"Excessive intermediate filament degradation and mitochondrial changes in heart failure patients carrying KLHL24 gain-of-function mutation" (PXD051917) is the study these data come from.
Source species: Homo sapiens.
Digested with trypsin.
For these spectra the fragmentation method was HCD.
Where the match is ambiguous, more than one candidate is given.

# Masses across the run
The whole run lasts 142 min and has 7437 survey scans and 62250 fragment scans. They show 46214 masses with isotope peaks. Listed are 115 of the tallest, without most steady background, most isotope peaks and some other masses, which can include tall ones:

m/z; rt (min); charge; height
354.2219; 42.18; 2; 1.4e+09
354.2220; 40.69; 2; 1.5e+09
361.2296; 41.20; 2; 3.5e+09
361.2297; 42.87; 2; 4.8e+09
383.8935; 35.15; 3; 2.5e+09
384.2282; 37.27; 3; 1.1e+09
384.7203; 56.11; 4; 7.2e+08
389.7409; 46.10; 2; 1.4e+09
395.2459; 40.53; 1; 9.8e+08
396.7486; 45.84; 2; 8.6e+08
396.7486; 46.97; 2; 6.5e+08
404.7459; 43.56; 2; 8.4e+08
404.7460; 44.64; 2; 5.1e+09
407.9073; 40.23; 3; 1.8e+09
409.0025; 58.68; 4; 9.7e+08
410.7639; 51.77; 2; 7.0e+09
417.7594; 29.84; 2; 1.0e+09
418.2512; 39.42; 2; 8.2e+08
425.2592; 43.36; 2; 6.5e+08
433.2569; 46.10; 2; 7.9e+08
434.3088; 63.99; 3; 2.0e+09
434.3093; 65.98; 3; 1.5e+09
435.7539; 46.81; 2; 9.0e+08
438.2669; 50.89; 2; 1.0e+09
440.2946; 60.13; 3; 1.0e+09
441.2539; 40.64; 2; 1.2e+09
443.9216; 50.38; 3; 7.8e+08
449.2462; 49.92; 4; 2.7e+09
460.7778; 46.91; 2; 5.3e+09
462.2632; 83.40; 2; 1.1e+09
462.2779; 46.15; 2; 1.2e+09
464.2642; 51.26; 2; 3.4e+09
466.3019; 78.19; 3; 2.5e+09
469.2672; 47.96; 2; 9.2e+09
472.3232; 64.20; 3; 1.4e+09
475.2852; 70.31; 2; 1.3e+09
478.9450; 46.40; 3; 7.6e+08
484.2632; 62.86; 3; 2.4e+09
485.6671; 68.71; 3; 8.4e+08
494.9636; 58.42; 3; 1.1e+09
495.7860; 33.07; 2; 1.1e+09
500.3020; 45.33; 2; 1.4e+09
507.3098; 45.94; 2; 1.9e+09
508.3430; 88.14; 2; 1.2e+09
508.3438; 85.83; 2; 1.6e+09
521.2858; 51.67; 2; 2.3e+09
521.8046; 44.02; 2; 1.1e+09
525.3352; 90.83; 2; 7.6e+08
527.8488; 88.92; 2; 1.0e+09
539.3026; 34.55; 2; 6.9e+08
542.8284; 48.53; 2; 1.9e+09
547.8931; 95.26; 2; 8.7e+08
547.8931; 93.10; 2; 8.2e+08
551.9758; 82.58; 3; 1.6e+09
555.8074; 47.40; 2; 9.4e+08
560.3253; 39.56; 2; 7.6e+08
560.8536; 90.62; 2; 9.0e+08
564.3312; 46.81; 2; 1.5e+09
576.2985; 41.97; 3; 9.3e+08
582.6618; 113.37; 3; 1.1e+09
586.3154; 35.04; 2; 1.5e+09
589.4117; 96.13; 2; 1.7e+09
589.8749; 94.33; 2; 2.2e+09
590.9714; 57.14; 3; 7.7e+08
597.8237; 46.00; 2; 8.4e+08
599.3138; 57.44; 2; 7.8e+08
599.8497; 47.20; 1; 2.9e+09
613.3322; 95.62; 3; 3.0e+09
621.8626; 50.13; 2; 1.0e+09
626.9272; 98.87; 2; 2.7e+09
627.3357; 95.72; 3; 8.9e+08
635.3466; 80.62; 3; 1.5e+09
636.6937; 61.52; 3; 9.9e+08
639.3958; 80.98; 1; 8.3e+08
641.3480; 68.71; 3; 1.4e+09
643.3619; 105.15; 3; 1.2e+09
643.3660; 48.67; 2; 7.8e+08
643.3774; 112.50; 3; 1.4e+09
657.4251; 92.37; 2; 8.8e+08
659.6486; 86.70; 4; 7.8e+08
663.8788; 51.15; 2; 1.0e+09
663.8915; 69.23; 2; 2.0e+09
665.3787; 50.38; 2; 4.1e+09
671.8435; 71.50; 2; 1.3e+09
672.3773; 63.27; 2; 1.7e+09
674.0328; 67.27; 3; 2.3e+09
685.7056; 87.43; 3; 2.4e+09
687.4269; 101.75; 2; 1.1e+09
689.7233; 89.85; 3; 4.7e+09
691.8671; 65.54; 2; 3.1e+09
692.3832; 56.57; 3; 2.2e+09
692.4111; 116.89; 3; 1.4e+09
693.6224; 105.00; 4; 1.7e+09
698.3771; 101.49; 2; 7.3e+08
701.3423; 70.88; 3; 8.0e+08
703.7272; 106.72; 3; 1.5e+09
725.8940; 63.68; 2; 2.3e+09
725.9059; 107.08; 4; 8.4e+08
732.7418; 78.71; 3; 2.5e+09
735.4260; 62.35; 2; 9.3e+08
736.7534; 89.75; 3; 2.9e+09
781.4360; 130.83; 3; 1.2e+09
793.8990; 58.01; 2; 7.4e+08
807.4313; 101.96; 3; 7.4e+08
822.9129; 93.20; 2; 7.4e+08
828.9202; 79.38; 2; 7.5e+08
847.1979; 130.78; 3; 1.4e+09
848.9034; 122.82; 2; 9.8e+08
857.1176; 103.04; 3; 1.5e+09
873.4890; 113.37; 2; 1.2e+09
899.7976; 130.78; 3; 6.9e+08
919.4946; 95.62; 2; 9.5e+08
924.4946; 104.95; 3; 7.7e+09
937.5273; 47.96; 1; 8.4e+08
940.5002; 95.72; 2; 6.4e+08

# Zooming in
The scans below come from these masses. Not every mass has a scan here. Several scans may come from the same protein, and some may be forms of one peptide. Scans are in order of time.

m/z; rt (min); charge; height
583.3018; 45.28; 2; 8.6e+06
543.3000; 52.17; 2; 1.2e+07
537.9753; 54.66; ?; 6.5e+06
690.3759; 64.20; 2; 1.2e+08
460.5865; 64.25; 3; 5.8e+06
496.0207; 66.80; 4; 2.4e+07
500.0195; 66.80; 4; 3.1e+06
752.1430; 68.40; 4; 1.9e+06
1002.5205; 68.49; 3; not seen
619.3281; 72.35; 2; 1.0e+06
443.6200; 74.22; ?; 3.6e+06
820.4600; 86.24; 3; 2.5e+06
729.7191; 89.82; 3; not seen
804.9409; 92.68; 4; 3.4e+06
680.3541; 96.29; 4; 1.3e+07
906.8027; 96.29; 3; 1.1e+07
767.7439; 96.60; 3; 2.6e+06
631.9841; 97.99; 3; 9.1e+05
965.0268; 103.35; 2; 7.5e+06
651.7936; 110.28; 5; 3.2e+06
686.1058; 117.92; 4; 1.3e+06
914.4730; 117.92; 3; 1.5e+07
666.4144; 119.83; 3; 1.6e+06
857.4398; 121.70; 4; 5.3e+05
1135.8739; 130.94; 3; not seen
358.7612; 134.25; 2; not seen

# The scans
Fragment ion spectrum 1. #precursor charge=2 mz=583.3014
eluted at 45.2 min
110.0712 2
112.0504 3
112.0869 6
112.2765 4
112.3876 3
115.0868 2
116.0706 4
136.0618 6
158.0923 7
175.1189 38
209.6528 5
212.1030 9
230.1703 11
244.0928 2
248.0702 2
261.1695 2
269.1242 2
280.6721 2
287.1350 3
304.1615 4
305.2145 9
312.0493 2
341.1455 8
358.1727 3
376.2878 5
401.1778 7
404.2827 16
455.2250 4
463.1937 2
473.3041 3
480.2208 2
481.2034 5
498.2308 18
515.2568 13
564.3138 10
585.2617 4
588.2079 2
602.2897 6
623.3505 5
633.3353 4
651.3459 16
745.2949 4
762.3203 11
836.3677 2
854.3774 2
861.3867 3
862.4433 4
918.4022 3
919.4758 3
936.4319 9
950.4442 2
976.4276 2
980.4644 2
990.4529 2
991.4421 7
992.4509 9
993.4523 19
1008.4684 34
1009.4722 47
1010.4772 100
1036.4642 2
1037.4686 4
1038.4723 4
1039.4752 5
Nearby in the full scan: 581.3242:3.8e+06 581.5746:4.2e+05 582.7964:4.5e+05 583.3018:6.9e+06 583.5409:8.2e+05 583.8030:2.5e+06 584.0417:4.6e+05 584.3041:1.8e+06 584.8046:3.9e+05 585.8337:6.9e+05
Likeliest peptide: [+304.2071]-VC[+57.0215]SPNER - firm, 99%
Peak identities:
- 175.1189: y1
- 304.1615: y2
- 515.2568: y4
- 602.2897: y5
- 762.3203: y6
- 404.2827: b1
- 564.3138: b2
- 651.3459: b3
- 862.4433: b5
- 158.0923: y1-NH3
- 287.1350: y2-NH3
- 401.1778: y3-NH3
- 498.2308: y4-NH3
- 585.2617: y5-NH3
- 745.2949: y6-NH3
- 633.3353: b3-H2O
- 376.2878: a1
- 623.3505: a3
- 341.1455: internal PNE
- 112.0869: R-NH3 immonium
- 305.2145: intact tag

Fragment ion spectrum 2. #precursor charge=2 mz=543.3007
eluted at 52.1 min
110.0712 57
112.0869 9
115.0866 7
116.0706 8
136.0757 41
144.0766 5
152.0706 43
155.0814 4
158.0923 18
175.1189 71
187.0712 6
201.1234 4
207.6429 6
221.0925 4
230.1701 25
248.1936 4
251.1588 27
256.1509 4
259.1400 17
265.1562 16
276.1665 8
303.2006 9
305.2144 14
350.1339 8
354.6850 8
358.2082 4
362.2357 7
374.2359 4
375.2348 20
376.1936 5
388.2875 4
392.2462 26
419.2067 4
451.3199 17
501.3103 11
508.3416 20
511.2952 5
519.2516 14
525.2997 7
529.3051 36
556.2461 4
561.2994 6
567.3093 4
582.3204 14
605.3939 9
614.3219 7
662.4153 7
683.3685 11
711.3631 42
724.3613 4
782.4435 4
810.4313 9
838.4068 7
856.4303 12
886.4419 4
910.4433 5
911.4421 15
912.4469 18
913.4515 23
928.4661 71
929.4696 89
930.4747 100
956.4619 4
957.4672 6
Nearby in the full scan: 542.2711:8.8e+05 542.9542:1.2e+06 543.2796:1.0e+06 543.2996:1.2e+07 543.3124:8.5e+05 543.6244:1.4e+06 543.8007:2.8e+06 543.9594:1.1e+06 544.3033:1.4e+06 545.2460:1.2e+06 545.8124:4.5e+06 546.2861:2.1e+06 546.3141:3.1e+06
Likeliest peptide: [+304.2071]-GYGEVTR - firm, 99%
Peak identities:
- 175.1189: y1
- 276.1665: y2
- 375.2348: y3
- 561.2994: y5
- 724.3613: y6
- 362.2357: b1
- 525.2997: b2
- 582.3204: b3
- 711.3631: b4
- 810.4313: b5
- 158.0923: y1-NH3
- 259.1400: y2-NH3
- 358.2082: y3-NH3
- 683.3685: a4
- 350.1339: internal YGE
- 112.0869: R-NH3 immonium
- 136.0757: Y immonium
- 305.2144: intact tag

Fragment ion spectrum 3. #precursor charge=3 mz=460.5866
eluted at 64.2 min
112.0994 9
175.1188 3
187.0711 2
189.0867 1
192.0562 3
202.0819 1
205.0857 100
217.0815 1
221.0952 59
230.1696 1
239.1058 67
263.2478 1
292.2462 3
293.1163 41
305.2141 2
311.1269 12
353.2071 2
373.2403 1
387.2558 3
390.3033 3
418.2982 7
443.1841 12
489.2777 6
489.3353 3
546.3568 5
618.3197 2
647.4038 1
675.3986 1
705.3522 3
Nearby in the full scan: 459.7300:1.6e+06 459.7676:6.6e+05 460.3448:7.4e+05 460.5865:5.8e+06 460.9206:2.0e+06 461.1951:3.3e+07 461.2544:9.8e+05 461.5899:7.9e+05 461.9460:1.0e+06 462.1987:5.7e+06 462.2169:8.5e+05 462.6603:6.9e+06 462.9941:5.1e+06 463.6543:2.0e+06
Likeliest peptide: [+304.2071]-LAGESESNLR - good, 90%
Peak identities:
- 175.1188: y1
- 489.2777: y4
- 618.3197: y5
- 705.3522: y6
- 418.2982: b1
- 489.3353: b2
- 546.3568: b3
- 675.3986: b4
- 390.3033: a1
- 647.4038: a4
- 305.2141: intact tag

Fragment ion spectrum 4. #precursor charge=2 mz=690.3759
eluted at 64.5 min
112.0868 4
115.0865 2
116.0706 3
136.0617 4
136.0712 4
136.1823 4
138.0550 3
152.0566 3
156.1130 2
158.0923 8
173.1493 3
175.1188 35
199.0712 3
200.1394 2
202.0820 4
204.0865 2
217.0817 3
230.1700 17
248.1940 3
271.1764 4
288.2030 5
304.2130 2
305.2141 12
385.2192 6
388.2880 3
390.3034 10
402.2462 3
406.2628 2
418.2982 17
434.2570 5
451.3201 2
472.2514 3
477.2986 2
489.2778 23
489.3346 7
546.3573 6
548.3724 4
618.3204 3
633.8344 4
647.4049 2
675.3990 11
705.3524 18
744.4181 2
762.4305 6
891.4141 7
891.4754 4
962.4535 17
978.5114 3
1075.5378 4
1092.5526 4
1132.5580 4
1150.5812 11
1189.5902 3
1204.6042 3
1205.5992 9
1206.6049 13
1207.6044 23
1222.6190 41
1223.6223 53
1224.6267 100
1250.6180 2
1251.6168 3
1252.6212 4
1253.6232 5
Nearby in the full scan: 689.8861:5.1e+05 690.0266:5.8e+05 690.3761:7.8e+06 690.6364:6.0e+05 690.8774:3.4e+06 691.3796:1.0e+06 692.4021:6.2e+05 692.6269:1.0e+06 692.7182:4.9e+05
Same neutral mass as scan 3, at another charge and at about the same time. Recurring here: scan 3's b1, b2, b3, b4, y1, y4, y5 and y6.
Likeliest peptide: [+304.2071]-LAGESESNLR - firm, 99%
Peak identities:
- 175.1188: y1
- 288.2030: y2
- 402.2462: y3
- 489.2778: y4
- 618.3204: y5
- 705.3524: y6
- 891.4141: y8
- 962.4535: y9
- 418.2982: b1
- 489.3346: b2
- 546.3573: b3
- 675.3990: b4
- 762.4305: b5
- 891.4754: b6
- 978.5114: b7
- 1092.5526: b8
- 158.0923: y1-NH3
- 271.1764: y2-NH3
- 385.2192: y3-NH3
- 472.2514: y4-NH3
- 744.4181: b5-H2O
- 390.3034: a1
- 647.4049: a4
- 112.0868: R-NH3 immonium
- 305.2141: intact tag

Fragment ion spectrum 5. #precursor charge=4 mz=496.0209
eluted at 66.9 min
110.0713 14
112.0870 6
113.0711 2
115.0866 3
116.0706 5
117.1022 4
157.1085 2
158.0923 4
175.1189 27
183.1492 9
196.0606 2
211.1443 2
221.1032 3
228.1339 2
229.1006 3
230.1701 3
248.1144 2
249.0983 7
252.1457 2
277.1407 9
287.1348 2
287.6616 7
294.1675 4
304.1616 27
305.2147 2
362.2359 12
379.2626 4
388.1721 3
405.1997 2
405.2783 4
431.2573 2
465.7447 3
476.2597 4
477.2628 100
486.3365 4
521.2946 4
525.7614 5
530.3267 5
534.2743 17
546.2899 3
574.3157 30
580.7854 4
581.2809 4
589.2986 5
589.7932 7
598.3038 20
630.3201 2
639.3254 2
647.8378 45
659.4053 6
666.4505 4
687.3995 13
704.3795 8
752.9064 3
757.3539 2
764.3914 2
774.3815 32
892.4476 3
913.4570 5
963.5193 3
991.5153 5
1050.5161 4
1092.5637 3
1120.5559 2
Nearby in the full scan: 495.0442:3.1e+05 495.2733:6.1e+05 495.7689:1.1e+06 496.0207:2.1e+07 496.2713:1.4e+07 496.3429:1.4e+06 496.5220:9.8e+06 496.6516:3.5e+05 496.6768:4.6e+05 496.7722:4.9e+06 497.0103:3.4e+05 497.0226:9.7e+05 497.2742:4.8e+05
Likeliest peptide: [+304.2071]-GDPIVQHRPMLEER - firm, 99%
Peak identities:
- 175.1189: y1
- 304.1616: y2
- 546.2899: y4
- 774.3815: y6
- 465.7447: y7²⁺
- 534.2743: y8²⁺
- 598.3038: y9²⁺
- 647.8378: y10²⁺
- 704.3795: y11²⁺
- 752.9064: y12²⁺
- 362.2359: b1
- 477.2628: b2
- 574.3157: b3
- 687.3995: b4
- 157.1085: y1-H2O
- 158.0923: y1-NH3
- 287.1348: y2-NH3
- 757.3539: y6-NH3
- 913.4570: y7-NH3
- 1050.5161: y8-NH3
- 525.7614: y8-NH3²⁺
- 589.2986: y9-H2O²⁺
- 589.7932: y9-NH3²⁺
- 639.3254: y10-NH3²⁺
- 659.4053: a4
- 183.1492: internal PI-CO
- 211.1443: internal PI
- 228.1339: internal VQ
- 229.1006: internal PM
- 294.1675: internal HR
- 521.2946: internal VQHR
- 110.0713: H immonium
- 112.0870: R-NH3 immonium
- 305.2147: intact tag

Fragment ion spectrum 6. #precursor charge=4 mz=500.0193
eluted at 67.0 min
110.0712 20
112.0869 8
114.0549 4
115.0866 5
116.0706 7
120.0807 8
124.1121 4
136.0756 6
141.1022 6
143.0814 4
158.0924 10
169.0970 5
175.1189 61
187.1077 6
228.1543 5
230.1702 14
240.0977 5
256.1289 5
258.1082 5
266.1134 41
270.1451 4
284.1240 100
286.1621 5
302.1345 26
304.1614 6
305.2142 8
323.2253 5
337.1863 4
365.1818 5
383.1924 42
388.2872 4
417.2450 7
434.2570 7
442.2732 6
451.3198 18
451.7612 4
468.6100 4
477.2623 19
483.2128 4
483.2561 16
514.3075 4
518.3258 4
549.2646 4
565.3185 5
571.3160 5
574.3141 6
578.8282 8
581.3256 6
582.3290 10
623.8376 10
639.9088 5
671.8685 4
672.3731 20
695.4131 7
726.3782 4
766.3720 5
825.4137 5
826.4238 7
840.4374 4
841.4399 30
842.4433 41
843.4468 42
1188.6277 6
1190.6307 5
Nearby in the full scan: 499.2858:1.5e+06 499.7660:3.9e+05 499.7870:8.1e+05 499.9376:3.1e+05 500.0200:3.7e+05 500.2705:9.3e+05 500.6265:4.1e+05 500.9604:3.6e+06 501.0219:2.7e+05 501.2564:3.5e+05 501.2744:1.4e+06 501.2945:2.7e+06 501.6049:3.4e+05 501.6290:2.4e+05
Relative to scan 5, this peptide measures about 15.99 Da heavier. The peaks in common include scan 5's b2, b3, y1 and y2.
Likeliest peptide: [+304.2071]-GDPIVQHRPM[+15.9949]LEER - good, 90%
Peak identities:
- 175.1189: y1
- 304.1614: y2
- 477.2623: b2
- 574.3141: b3
- 158.0924: y1-NH3
- 726.3782: y6-CH4SO
- 110.0712: H immonium
- 112.0869: R-NH3 immonium
- 305.2142: intact tag

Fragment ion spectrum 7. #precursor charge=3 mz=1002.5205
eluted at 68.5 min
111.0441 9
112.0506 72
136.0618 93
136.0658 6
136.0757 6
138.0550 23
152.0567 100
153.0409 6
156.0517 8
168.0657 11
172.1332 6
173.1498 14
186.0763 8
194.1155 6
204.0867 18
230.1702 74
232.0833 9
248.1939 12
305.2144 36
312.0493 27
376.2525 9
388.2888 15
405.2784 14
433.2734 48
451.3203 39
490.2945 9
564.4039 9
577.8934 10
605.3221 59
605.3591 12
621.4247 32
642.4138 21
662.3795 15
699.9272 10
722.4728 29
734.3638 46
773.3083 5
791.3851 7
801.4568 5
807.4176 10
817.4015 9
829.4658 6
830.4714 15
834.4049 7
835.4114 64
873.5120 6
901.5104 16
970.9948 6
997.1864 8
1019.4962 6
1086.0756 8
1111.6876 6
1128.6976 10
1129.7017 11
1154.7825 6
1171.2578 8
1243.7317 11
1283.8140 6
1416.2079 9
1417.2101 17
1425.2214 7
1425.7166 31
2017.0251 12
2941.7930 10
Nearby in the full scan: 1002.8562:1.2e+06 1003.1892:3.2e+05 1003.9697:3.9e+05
Likeliest peptide: [+304.2071]-QGDETPSTNNGSDDEK[+304.2071]TGLK[+304.2071] - firm, 99%
Peak identities:
- 451.3203: y1
- 564.4039: y2
- 621.4247: y3
- 722.4728: y4
- 1154.7825: y5
- 577.8934: y5²⁺
- 1283.8140: y6
- 642.4138: y6²⁺
- 699.9272: y7²⁺
- 829.4658: y10²⁺
- 1086.0756: y15²⁺
- 433.2734: b1
- 490.2945: b2
- 605.3221: b3
- 734.3638: b4
- 835.4114: b5
- 1019.4962: b7
- 817.4015: b5-H2O
- 405.2784: a1
- 807.4176: a5
- 305.2144: intact tag

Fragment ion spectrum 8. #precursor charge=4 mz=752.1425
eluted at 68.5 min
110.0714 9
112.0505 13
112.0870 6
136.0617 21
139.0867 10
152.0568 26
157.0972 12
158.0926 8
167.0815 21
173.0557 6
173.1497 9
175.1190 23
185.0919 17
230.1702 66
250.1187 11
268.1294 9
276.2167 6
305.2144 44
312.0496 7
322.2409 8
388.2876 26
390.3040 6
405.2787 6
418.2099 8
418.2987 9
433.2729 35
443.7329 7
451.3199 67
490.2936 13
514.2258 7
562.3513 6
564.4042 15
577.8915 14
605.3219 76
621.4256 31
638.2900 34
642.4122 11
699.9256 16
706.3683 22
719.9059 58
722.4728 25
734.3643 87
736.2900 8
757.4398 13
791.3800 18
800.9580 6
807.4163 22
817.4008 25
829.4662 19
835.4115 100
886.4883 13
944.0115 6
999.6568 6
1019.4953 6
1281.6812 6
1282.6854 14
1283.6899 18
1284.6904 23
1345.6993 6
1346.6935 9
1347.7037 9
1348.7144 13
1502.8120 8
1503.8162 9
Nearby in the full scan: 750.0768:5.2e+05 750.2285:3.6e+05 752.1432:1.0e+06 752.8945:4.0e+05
Same neutral mass as scan 7, at another charge and at about the same time. Shared peaks include that scan's y1, y2, y3, y4, y5²⁺, y6²⁺, y7²⁺ and y10²⁺.
Likeliest peptide: [+304.2071]-QGDETPSTNNGSDDEK[+304.2071]TGLK[+304.2071] - firm, 99%
Peak identities:
- 451.3199: y1
- 564.4042: y2
- 621.4256: y3
- 722.4728: y4
- 577.8915: y5²⁺
- 642.4122: y6²⁺
- 699.9256: y7²⁺
- 757.4398: y8²⁺
- 800.9580: y9²⁺
- 829.4662: y10²⁺
- 886.4883: y11²⁺
- 433.2729: b1
- 490.2936: b2
- 605.3219: b3
- 734.3643: b4
- 835.4115: b5
- 1019.4953: b7
- 817.4008: b5-H2O
- 405.2787: a1
- 706.3683: a4
- 807.4163: a5
- 157.0972: internal PS-CO
- 167.0815: internal PS-H2O
- 173.0557: internal GD
- 185.0919: internal PS
- 514.2258: internal PSTNN
- 562.3513: internal EK[+304.2071]
- 305.2144: intact tag

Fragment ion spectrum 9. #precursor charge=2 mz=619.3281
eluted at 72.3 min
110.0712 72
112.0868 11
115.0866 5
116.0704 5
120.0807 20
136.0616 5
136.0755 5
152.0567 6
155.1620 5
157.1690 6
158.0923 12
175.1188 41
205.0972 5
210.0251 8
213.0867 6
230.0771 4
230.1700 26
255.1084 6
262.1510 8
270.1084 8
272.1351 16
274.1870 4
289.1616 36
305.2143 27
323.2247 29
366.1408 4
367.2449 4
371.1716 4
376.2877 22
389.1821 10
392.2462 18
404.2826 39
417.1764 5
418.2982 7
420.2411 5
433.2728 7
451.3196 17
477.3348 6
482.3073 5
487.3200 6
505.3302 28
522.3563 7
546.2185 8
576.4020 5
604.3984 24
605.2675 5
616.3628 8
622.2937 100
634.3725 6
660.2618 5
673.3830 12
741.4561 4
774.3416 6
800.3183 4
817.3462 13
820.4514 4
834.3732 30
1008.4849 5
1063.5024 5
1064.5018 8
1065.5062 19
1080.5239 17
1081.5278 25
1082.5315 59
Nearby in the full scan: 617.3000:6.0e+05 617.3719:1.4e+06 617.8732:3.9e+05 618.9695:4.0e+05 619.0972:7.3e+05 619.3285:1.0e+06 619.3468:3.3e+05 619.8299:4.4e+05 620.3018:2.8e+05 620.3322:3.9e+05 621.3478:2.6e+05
Likeliest peptide: [+304.2071]-VPDGFENR - firm, 99%
Peak identities:
- 175.1188: y1
- 289.1616: y2
- 622.2937: y5
- 834.3732: y7
- 404.2826: b1
- 616.3628: b3
- 673.3830: b4
- 820.4514: b5
- 158.0923: y1-NH3
- 272.1351: y2-NH3
- 605.2675: y5-NH3
- 817.3462: y7-NH3
- 376.2877: a1
- 270.1084: internal PDG
- 417.1764: internal PDGF
- 546.2185: internal PDGFE
- 660.2618: internal PDGFEN
- 112.0868: R-NH3 immonium
- 120.0807: F immonium
- 305.2143: intact tag

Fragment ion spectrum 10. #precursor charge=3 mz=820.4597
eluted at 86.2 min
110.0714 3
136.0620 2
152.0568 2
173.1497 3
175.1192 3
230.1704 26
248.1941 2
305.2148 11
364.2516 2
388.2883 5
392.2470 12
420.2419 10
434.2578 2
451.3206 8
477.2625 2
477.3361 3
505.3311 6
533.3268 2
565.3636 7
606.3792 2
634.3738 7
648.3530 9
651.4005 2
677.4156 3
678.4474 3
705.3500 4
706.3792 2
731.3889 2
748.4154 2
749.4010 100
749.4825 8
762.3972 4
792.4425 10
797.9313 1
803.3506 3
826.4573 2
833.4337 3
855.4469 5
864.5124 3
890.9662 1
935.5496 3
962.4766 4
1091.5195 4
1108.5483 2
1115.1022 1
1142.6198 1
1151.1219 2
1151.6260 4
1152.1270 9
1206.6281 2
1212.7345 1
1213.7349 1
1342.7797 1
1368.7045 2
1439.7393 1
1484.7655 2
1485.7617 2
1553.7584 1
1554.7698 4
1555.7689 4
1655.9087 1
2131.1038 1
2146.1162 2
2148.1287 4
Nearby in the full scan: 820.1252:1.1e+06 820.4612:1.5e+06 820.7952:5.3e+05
Likeliest peptide: [+304.2071]-DLDNAEEK[+304.2071]ADALNK[+304.2071] as its M+1 isotope - firm, 99%
Peak identities:
- 451.3206: y1
- 565.3636: y2
- 678.4474: y3
- 749.4825: y4
- 864.5124: y5
- 935.5496: y6
- 420.2419: b1
- 533.3268: b2
- 648.3530: b3
- 762.3972: b4
- 833.4337: b5
- 962.4766: b6
- 1091.5195: b7
- 797.9313: b9²⁺
- 855.4469: b10²⁺
- 890.9662: b11²⁺
- 392.2470: a1
- 505.3311: a2
- 748.4154: internal EK[+304.2071]AD
- 305.2148: intact tag

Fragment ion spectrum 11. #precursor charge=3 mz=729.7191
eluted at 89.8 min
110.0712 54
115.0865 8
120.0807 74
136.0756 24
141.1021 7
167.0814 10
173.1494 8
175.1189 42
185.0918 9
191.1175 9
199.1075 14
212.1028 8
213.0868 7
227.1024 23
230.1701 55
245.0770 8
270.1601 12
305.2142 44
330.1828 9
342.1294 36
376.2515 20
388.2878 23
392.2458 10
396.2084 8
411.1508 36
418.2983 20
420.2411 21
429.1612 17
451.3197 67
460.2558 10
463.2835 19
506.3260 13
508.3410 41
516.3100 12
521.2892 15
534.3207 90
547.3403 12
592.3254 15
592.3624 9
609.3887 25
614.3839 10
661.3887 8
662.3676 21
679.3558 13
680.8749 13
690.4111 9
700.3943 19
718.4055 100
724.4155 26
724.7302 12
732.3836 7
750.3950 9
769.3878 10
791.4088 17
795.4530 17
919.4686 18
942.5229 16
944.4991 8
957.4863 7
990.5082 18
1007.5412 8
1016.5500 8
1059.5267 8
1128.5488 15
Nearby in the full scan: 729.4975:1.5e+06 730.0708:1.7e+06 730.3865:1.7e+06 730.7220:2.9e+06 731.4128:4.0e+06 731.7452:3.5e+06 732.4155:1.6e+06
Likeliest peptide: [+304.2071]-ASAPSPEDSVFADTGK[+304.2071] - firm, 99%
Peak identities:
- 451.3197: y1
- 508.3410: y2
- 609.3887: y3
- 724.4155: y4
- 795.4530: y5
- 942.5229: y6
- 376.2515: b1
- 463.2835: b2
- 534.3207: b3
- 718.4055: b5
- 944.4991: b7
- 1059.5267: b8
- 592.3624: y3-NH3
- 516.3100: b3-H2O
- 700.3943: b5-H2O
- 1128.5488: b9-H2O
- 506.3260: a3
- 690.4111: a5
- 167.0814: internal PS-H2O
- 185.0918: internal PS
- 199.1075: internal PE-CO
- 227.1024: internal PE
- 245.0770: internal ED
- 342.1294: internal PED
- 429.1612: internal SPED
- 120.0807: F immonium
- 305.2142: intact tag

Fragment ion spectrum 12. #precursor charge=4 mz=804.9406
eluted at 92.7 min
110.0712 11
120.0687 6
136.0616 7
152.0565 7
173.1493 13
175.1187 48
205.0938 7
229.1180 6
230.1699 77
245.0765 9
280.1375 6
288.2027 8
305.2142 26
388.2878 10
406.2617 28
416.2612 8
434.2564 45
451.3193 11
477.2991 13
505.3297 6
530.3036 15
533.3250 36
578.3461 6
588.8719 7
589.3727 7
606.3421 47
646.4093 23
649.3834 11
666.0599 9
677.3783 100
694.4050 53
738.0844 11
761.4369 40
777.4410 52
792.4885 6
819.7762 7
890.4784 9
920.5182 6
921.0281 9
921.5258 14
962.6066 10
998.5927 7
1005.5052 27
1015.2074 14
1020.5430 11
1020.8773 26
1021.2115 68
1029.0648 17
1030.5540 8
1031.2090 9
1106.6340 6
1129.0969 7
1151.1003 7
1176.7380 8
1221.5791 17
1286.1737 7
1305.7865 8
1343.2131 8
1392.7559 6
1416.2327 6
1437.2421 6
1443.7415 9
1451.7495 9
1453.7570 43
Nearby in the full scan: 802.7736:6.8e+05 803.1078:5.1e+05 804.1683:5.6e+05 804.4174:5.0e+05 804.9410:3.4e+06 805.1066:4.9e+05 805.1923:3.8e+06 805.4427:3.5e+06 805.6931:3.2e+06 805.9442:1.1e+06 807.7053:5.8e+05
Likeliest peptide: [+304.2071]-EVLDEDTDEEK[+304.2071]ETLK[+304.2071]NQLR - firm, 99%
Peak identities:
- 175.1187: y1
- 288.2027: y2
- 416.2612: y3
- 530.3036: y4
- 962.6066: y5
- 1176.7380: y7
- 588.8719: y7²⁺
- 1305.7865: y8
- 998.5927: y11²⁺
- 666.0599: y11³⁺
- 1106.6340: y13²⁺
- 738.0844: y13³⁺
- 1286.1737: y16²⁺
- 434.2564: b1
- 533.3250: b2
- 646.4093: b3
- 761.4369: b4
- 890.4784: b5
- 1005.5052: b6
- 1221.5791: b8
- 406.2617: a1
- 505.3297: a2
- 305.2142: intact tag
- 589.3727: y7²⁺+i

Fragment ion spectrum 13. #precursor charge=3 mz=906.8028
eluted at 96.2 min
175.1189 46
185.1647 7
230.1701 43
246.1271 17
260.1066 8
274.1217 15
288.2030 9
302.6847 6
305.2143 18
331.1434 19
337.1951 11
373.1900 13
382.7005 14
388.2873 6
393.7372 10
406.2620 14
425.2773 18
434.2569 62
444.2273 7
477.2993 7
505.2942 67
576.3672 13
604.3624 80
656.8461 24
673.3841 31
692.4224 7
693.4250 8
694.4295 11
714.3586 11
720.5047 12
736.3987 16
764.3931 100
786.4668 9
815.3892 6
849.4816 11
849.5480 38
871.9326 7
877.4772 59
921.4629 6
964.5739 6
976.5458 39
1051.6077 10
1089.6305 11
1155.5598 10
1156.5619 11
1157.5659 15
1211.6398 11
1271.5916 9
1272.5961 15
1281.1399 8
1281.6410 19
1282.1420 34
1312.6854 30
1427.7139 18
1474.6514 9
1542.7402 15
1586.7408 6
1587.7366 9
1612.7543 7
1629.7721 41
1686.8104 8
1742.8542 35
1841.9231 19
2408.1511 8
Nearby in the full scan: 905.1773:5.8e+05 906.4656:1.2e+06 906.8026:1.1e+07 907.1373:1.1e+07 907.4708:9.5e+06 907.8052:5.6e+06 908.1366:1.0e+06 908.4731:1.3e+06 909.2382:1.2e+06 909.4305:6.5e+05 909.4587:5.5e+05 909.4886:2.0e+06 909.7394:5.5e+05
Likeliest peptide: [+304.2071]-EAVC[+57.0215]IVLSDDTC[+57.0215]SDEK[+304.2071]IR - firm, 99%
Peak identities:
- 175.1189: y1
- 288.2030: y2
- 720.5047: y3
- 849.5480: y4
- 425.2773: y4²⁺
- 964.5739: y5
- 1051.6077: y6
- 1211.6398: y7
- 1312.6854: y8
- 656.8461: y8²⁺
- 1427.7139: y9
- 714.3586: y9²⁺
- 1542.7402: y10
- 1629.7721: y11
- 815.3892: y11²⁺
- 1742.8542: y12
- 871.9326: y12²⁺
- 1841.9231: y13
- 921.4629: y13²⁺
- 434.2569: b1
- 505.2942: b2
- 604.3624: b3
- 764.3931: b4
- 877.4772: b5
- 976.5458: b6
- 1089.6305: b7
- 1612.7543: y11-NH3
- 406.2620: a1
- 477.2993: a2
- 576.3672: a3
- 736.3987: a4
- 849.4816: a5
- 246.1271: internal C[+57.0215]I-CO
- 260.1066: internal VC[+57.0215]
- 274.1217: internal C[+57.0215]I
- 331.1434: internal AVC[+57.0215]
- 373.1900: internal VC[+57.0215]I
- 444.2273: internal AVC[+57.0215]I
- 305.2143: intact tag

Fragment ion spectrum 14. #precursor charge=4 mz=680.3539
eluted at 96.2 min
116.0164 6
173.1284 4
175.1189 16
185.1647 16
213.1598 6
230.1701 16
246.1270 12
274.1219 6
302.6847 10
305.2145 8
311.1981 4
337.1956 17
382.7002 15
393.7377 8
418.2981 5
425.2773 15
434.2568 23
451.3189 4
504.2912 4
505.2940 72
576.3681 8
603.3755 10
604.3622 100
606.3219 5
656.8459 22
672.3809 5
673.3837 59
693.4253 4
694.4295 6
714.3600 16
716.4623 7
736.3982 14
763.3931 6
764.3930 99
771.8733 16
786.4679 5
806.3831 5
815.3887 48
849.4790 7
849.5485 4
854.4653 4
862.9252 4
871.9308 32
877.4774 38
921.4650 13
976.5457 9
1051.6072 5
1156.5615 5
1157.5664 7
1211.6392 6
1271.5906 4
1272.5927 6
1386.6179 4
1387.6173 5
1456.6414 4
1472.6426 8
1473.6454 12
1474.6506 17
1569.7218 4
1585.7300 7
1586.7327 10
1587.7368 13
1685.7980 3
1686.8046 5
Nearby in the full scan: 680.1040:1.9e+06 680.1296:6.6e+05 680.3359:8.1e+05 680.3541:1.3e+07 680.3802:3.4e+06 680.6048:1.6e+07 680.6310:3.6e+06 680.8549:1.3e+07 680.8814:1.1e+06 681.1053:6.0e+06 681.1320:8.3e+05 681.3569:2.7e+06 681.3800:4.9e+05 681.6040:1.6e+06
The same neutral mass as scan 13, in a different charge state and at about the same time. The peaks in common include scan 13's y4²⁺, y6, y7, y8²⁺, y9²⁺, y11²⁺, y12²⁺ and y13²⁺.
Likeliest peptide: [+304.2071]-EAVC[+57.0215]IVLSDDTC[+57.0215]SDEK[+304.2071]IR - firm, 99%
Peak identities:
- 175.1189: y1
- 849.5485: y4
- 425.2773: y4²⁺
- 1051.6072: y6
- 1211.6392: y7
- 606.3219: y7²⁺
- 656.8459: y8²⁺
- 714.3600: y9²⁺
- 771.8733: y10²⁺
- 815.3887: y11²⁺
- 871.9308: y12²⁺
- 921.4650: y13²⁺
- 434.2568: b1
- 505.2940: b2
- 604.3622: b3
- 764.3930: b4
- 877.4774: b5
- 976.5457: b6
- 806.3831: y11-H2O²⁺
- 862.9252: y12-H2O²⁺
- 576.3681: a3
- 736.3982: a4
- 849.4790: a5
- 185.1647: internal IV-CO
- 213.1598: internal IV
- 246.1270: internal C[+57.0215]I-CO
- 274.1219: internal C[+57.0215]I
- 305.2145: intact tag

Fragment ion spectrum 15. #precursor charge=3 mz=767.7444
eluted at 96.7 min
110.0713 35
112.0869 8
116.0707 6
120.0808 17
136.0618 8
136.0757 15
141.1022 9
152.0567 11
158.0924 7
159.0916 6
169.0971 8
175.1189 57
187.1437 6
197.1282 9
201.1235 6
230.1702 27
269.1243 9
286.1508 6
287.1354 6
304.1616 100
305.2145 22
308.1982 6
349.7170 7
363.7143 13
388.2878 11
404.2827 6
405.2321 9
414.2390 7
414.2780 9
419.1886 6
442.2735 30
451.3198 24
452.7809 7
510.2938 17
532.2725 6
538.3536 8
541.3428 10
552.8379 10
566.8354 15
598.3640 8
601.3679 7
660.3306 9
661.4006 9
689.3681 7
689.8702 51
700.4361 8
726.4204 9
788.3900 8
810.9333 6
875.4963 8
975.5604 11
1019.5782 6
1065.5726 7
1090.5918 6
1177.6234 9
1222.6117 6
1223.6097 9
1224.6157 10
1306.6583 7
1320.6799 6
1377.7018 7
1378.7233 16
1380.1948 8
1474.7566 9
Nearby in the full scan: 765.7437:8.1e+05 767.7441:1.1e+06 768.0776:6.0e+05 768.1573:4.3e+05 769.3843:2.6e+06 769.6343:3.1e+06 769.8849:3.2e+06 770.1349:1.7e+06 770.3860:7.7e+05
Likeliest peptide: [+304.2071]-HVGQTPAESDFQVLEIAR - firm, 99%
Peak identities:
- 175.1189: y1
- 601.3679: y5
- 700.4361: y6
- 975.5604: y8
- 1090.5918: y9
- 1177.6234: y10
- 1306.6583: y11
- 1377.7018: y12
- 1474.7566: y13
- 442.2735: b1
- 541.3428: b2
- 598.3640: b3
- 726.4204: b4
- 363.7143: b4²⁺
- 414.2390: b5²⁺
- 158.0924: y1-NH3
- 405.2321: b5-H2O²⁺
- 414.2780: a1
- 269.1243: internal GQT-H2O
- 287.1354: internal GQT
- 110.0713: H immonium
- 112.0869: R-NH3 immonium
- 120.0808: F immonium
- 305.2145: intact tag

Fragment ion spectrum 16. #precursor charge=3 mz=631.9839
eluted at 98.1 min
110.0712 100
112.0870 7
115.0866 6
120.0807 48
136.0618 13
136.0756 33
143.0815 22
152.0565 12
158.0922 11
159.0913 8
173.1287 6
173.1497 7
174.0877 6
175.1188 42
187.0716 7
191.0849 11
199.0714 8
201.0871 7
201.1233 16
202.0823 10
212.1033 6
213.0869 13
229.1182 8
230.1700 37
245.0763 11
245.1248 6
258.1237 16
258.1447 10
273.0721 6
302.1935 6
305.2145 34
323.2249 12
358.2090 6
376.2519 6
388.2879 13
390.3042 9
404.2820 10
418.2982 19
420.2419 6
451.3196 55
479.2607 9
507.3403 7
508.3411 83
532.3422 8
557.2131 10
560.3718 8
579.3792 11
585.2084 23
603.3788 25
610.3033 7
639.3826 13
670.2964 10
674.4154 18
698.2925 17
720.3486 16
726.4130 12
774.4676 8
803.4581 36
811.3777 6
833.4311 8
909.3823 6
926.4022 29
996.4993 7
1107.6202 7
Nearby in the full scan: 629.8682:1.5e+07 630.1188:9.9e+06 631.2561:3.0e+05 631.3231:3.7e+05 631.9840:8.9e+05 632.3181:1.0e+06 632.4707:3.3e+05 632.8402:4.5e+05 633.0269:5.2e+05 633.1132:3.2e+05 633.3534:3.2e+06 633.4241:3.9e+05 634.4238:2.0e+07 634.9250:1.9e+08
Likeliest peptide: NSDMHLLDLESMGK[+304.2071] - firm, 99%
Peak identities:
- 451.3196: y1
- 508.3411: y2
- 639.3826: y3
- 726.4130: y4
- 202.0823: b2
- 585.2084: b5
- 698.2925: b6
- 811.3777: b7
- 926.4022: b8
- 909.3823: b8-NH3
- 174.0877: a2
- 557.2131: a5
- 670.2964: a6
- 479.2607: internal HLLD
- 110.0712: H immonium
- 305.2145: intact tag

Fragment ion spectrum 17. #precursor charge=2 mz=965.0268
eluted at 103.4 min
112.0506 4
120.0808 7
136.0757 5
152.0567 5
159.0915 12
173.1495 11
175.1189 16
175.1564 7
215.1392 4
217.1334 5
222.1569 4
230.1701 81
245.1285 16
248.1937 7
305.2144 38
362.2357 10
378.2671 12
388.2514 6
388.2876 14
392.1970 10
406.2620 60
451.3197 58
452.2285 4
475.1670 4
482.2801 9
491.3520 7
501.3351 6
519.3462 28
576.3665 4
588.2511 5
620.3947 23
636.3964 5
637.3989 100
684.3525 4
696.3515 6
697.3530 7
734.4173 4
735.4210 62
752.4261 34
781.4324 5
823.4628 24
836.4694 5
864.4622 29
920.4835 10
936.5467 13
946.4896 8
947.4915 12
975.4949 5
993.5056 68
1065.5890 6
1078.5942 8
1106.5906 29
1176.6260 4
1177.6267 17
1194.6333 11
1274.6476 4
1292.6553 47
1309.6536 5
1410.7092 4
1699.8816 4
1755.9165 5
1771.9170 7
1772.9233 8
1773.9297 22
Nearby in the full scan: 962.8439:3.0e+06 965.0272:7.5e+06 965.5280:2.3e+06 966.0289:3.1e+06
Likeliest peptide: [+304.2071]-TLTDEELADWK[+304.2071] - firm, 99%
Peak identities:
- 451.3197: y1
- 637.3989: y2
- 752.4261: y3
- 823.4628: y4
- 936.5467: y5
- 1065.5890: y6
- 1194.6333: y7
- 1309.6536: y8
- 1410.7092: y9
- 406.2620: b1
- 519.3462: b2
- 620.3947: b3
- 735.4210: b4
- 864.4622: b5
- 993.5056: b6
- 1106.5906: b7
- 1177.6267: b8
- 1292.6553: b9
- 734.4173: y3-H2O
- 1176.6260: y7-H2O
- 501.3351: b2-H2O
- 975.4949: b6-H2O
- 1274.6476: b9-H2O
- 378.2671: a1
- 491.3520: a2
- 836.4694: a5
- 1078.5942: a7
- 215.1392: internal LT
- 475.1670: internal TDEE
- 159.0915: W immonium
- 305.2144: intact tag

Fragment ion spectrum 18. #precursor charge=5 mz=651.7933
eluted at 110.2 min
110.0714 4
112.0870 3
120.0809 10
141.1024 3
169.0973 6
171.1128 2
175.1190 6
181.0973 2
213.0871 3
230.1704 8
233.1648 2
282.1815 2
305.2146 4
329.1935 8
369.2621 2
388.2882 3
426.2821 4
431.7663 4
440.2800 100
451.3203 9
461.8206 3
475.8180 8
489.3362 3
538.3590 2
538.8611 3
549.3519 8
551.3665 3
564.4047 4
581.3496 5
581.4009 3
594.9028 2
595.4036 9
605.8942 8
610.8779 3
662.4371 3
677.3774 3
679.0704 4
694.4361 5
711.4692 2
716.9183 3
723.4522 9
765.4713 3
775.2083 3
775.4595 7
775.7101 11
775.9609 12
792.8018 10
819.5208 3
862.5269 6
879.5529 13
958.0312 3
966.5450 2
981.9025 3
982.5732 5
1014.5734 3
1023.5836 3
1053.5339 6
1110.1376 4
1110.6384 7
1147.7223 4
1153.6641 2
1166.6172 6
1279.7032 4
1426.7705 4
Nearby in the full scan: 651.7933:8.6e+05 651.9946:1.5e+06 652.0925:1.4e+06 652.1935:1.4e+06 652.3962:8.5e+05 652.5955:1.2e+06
Likeliest peptide: [+304.2071]-K[+304.2071]NVFIIGATNRPDIIDPAILRPGR - firm, 99%
Peak identities:
- 175.1190: y1
- 329.1935: y3
- 711.4692: y6
- 879.5529: y8
- 440.2800: y8²⁺
- 610.8779: y11²⁺
- 716.9183: y13²⁺
- 966.5450: y18²⁺
- 369.2621: b1²⁺
- 426.2821: b2²⁺
- 475.8180: b3²⁺
- 549.3519: b4²⁺
- 605.8942: b5²⁺
- 662.4371: b6²⁺
- 679.0704: b13³⁺
- 792.8018: b16³⁺
- 581.3496: y5-NH3
- 694.4361: y6-NH3
- 765.4713: y7-NH3
- 862.5269: y8-NH3
- 431.7663: y8-NH3²⁺
- 958.0312: y18-NH3²⁺
- 1014.5734: y19-NH3²⁺
- 141.1024: internal PA-CO
- 169.0973: internal PA
- 171.1128: internal IG
- 213.0871: internal PD
- 282.1815: internal PAI
- 551.3665: internal PAILR
- 112.0870: R-NH3 immonium
- 120.0809: F immonium
- 305.2146: intact tag

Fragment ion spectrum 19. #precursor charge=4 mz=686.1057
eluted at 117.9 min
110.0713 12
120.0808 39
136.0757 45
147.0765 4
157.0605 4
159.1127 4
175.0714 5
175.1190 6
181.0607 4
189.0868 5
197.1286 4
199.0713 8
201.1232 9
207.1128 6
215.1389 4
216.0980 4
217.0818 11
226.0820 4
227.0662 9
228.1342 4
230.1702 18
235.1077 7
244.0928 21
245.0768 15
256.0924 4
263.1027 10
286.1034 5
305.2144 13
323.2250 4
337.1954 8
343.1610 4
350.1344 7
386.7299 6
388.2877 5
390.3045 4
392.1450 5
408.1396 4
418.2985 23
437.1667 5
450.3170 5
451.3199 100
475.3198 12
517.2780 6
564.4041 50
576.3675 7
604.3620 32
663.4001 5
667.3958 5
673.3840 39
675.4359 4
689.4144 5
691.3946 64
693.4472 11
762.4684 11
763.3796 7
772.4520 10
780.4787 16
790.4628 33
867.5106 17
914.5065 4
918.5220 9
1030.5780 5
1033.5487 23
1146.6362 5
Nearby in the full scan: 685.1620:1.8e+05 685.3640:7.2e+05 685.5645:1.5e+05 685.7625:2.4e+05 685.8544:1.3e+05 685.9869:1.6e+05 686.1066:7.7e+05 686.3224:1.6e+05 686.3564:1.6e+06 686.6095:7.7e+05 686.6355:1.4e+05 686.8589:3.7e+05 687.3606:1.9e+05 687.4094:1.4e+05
Likeliest peptide: [+304.2071]-LGESVQDLSSFDEYSSELK[+304.2071] - firm, 99%
Peak identities:
- 451.3199: y1
- 564.4041: y2
- 693.4472: y3
- 780.4787: y4
- 867.5106: y5
- 1030.5780: y6
- 418.2985: b1
- 475.3198: b2
- 604.3620: b3
- 691.3946: b4
- 790.4628: b5
- 918.5220: b6
- 1033.5487: b7
- 1146.6362: b8
- 675.4359: y3-H2O
- 762.4684: y4-H2O
- 673.3840: b4-H2O
- 772.4520: b5-H2O
- 390.3045: a1
- 576.3675: a3
- 663.4001: a4
- 147.0765: internal SS-CO
- 157.0605: internal SS-H2O
- 175.0714: internal SS
- 189.0868: internal ES-CO
- 199.0713: internal ES-H2O
- 201.1232: internal LS
- 207.1128: internal SF-CO
- 216.0980: internal QD-CO
- 217.0818: internal ES
- 227.0662: internal DE-H2O
- 228.1342: internal VQ
- 235.1077: internal SF
- 244.0928: internal QD
- 245.0768: internal DE
- 263.1027: internal FD
- 343.1610: internal VQD
- 350.1344: internal SFD
- 392.1450: internal FDE
- 408.1396: internal DEY
- 437.1667: internal SSFD
- 120.0808: F immonium
- 136.0757: Y immonium
- 305.2144: intact tag

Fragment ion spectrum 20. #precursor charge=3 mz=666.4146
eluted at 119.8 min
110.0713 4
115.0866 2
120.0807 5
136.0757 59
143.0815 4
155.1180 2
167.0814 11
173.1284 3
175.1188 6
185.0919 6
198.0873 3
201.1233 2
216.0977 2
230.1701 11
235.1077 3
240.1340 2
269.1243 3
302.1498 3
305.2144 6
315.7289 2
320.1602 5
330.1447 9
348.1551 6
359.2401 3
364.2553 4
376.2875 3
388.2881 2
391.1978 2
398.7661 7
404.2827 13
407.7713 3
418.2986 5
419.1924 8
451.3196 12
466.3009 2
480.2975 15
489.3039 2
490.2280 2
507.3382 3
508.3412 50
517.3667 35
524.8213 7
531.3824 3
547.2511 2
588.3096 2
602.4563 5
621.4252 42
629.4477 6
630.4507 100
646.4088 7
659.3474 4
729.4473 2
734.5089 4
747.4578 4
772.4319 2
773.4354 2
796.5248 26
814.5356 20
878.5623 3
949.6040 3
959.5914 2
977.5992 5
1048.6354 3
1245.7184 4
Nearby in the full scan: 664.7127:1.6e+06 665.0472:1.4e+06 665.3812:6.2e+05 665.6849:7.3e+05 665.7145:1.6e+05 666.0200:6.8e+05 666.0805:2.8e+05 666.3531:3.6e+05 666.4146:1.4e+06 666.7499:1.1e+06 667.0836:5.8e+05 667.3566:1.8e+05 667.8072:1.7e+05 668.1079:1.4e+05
Likeliest peptide: [+304.2071]-VLIPSYAAGSIIGK[+304.2071] - firm, 99%
Peak identities:
- 451.3196: y1
- 508.3412: y2
- 621.4252: y3
- 734.5089: y4
- 878.5623: y6
- 949.6040: y7
- 404.2827: b1
- 517.3667: b2
- 630.4507: b3
- 814.5356: b5
- 977.5992: b6
- 1048.6354: b7
- 466.3009: y7-H2O²⁺
- 796.5248: b5-H2O
- 959.5914: b6-H2O
- 1245.7184: b10-H2O
- 376.2875: a1
- 602.4563: a3
- 115.0866: internal AA-CO
- 143.0815: internal AA
- 167.0814: internal PS-H2O
- 173.1284: internal SI-CO
- 185.0919: internal PS
- 198.0873: internal AGS-H2O
- 201.1233: internal SI
- 216.0977: internal AGS
- 235.1077: internal YA
- 330.1447: internal PSY-H2O
- 348.1551: internal PSY
- 419.1924: internal PSYA
- 490.2280: internal PSYAA
- 547.2511: internal PSYAAG
- 136.0757: Y immonium
- 305.2144: intact tag
Likely also present: [+304.2071]-LLDTVDDM[+15.9949]LANDIAR/3 at m/z 665.68, with y1 175.1188, y3 359.2401, b2 531.3824, y5 588.3096, b3 646.4088, y6 659.3474, b4 747.4578, y7 772.4319

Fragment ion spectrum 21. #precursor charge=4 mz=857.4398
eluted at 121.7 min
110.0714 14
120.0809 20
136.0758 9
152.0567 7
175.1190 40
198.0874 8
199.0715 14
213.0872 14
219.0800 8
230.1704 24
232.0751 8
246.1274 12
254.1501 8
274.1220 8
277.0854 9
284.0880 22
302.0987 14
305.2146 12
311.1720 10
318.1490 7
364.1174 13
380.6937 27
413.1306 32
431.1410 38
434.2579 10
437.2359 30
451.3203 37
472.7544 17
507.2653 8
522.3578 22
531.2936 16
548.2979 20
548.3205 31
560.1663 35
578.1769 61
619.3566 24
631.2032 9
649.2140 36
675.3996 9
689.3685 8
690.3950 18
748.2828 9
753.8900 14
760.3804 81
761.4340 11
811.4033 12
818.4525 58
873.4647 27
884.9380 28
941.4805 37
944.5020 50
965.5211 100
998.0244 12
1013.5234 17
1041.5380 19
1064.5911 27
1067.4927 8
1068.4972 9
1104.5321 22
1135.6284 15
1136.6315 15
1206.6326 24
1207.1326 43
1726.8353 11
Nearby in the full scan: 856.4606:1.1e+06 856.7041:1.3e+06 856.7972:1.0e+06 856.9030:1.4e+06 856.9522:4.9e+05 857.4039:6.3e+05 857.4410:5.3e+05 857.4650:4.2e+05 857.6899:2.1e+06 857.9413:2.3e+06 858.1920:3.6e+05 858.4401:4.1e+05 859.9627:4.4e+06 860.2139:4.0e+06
Likeliest peptide: [+304.2071]-ENPDLAC[+57.0215]LQSIIFDEERSPEEQAK[+304.2071] - firm, 99%
Peak identities:
- 451.3203: y1
- 522.3578: y2
- 689.3685: y9²⁺
- 753.8900: y10²⁺
- 811.4033: y11²⁺
- 884.9380: y12²⁺
- 941.4805: y13²⁺
- 998.0244: y14²⁺
- 1041.5380: y15²⁺
- 434.2579: b1
- 548.2979: b2
- 760.3804: b4
- 873.4647: b5
- 944.5020: b6
- 1104.5321: b7
- 120.0809: F immonium
- 305.2146: intact tag

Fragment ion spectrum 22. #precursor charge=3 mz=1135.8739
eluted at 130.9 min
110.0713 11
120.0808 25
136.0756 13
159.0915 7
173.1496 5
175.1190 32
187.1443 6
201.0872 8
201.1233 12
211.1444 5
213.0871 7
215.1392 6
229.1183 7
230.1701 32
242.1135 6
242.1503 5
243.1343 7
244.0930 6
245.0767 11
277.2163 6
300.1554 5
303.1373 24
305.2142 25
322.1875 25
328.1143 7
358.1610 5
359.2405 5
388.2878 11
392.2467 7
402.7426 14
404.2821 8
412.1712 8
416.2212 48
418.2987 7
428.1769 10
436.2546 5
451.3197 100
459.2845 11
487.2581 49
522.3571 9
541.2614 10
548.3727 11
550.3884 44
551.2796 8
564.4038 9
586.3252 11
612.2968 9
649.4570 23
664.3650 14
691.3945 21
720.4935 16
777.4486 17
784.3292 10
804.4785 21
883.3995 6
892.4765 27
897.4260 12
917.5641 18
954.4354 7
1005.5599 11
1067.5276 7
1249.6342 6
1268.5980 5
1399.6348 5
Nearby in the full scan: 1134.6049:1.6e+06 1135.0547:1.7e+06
Likeliest peptide: [+304.2071]-MDLIDLEDETIDAEVMNSLAVTMDDFR - firm, 99%
Peak identities:
- 175.1190: y1
- 322.1875: y2
- 784.3292: y6
- 883.3995: y7
- 954.4354: y8
- 1067.5276: y9
- 1268.5980: y11
- 1399.6348: y12
- 436.2546: b1
- 551.2796: b2
- 664.3650: b3
- 777.4486: b4
- 892.4765: b5
- 1005.5599: b6
- 1249.6342: b8
- 300.1554: internal IDA
- 358.1610: internal DLE
- 120.0808: F immonium
- 305.2142: intact tag

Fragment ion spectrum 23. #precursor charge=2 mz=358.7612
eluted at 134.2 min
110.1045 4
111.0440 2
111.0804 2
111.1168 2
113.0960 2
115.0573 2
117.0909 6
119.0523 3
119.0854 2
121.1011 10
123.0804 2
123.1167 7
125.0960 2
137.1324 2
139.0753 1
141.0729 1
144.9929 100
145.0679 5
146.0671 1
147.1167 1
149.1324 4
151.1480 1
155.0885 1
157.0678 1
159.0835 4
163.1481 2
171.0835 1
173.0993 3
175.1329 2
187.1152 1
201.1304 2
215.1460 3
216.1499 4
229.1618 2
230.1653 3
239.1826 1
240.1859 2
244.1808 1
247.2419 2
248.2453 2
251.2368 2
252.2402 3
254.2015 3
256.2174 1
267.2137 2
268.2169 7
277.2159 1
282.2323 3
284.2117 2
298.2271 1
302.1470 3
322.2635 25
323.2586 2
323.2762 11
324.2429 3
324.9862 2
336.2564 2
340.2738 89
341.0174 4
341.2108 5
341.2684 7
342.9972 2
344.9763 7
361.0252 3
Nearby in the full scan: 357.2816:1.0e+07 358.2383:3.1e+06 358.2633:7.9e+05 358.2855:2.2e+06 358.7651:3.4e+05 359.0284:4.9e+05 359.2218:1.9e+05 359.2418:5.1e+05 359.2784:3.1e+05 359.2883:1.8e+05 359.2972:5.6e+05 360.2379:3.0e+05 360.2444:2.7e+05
Likeliest peptide: unidentified

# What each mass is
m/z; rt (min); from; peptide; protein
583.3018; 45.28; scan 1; [+304.2071]-VC[+57.0215]SPNER; RABGAP1
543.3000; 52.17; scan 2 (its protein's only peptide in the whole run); [+304.2071]-GYGEVTR; TIMM21 (rests on one peptide)
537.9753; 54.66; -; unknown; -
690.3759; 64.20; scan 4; [+304.2071]-LAGESESNLR; VCP
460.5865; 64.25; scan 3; [+304.2071]-LAGESESNLR; VCP
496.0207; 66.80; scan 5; [+304.2071]-GDPIVQHRPMLEER; STAT3
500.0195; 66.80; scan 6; [+304.2071]-GDPIVQHRPM[+15.9949]LEER; STAT3
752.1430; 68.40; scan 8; [+304.2071]-QGDETPSTNNGSDDEK[+304.2071]TGLK[+304.2071]; RABGAP1
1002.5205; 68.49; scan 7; [+304.2071]-QGDETPSTNNGSDDEK[+304.2071]TGLK[+304.2071]; RABGAP1
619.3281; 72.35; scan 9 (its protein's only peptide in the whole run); [+304.2071]-VPDGFENR; POLR3A (rests on one peptide)
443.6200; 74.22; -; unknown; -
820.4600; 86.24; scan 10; [+304.2071]-DLDNAEEK[+304.2071]ADALNK[+304.2071] as its M+1 isotope; RABGAP1
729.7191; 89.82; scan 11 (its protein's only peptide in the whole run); [+304.2071]-ASAPSPEDSVFADTGK[+304.2071]; TBC1D8 (rests on one peptide)
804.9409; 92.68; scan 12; [+304.2071]-EVLDEDTDEEK[+304.2071]ETLK[+304.2071]NQLR; RABGAP1
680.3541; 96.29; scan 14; [+304.2071]-EAVC[+57.0215]IVLSDDTC[+57.0215]SDEK[+304.2071]IR; VCP
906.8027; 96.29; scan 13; [+304.2071]-EAVC[+57.0215]IVLSDDTC[+57.0215]SDEK[+304.2071]IR; VCP
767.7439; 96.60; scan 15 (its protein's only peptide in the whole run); [+304.2071]-HVGQTPAESDFQVLEIAR; FARP2 (rests on one peptide)
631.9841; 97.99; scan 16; NSDMHLLDLESMGK[+304.2071]; RABGAP1
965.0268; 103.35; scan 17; [+304.2071]-TLTDEELADWK[+304.2071]; STAT3
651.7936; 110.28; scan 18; [+304.2071]-K[+304.2071]NVFIIGATNRPDIIDPAILRPGR; VCP
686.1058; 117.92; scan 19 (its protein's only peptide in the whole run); [+304.2071]-LGESVQDLSSFDEYSSELK[+304.2071]; ATP6V1H (rests on one peptide)
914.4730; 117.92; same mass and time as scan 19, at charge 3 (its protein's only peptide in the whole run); [+304.2071]-LGESVQDLSSFDEYSSELK[+304.2071]; ATP6V1H (rests on one peptide)
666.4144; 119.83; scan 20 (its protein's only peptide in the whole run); [+304.2071]-VLIPSYAAGSIIGK[+304.2071]; NOVA1 (or a close relative) (rests on one peptide)
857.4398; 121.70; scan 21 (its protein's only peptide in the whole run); [+304.2071]-ENPDLAC[+57.0215]LQSIIFDEERSPEEQAK[+304.2071]; TTC4 (rests on one peptide)
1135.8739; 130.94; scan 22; [+304.2071]-MDLIDLEDETIDAEVMNSLAVTMDDFR; VCP
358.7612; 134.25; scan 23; unknown; -

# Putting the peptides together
- Scans 1, 7, 8, 10, 12 and 16: 5 peptides of Rab GTPase-activating protein 1 (RABGAP1, Q9Y3P9). These scans cover residues 31-50, 359-372, 432-438, 873-886 and 990-1008 of its 1069 residues.
- Scans 3, 4, 13, 14, 18 and 22: 4 peptides of Transitional endoplasmic reticulum ATPase (VCP, P55072). These scans cover residues 66-83, 278-287, 427-453 and 615-638 of its 806 residues.
- Scans 5, 6 and 17: 2 peptides of Signal transducer and activator of transcription 3 (STAT3, P40763). These scans cover residues 234-244 and 295-308 of its 770 residues.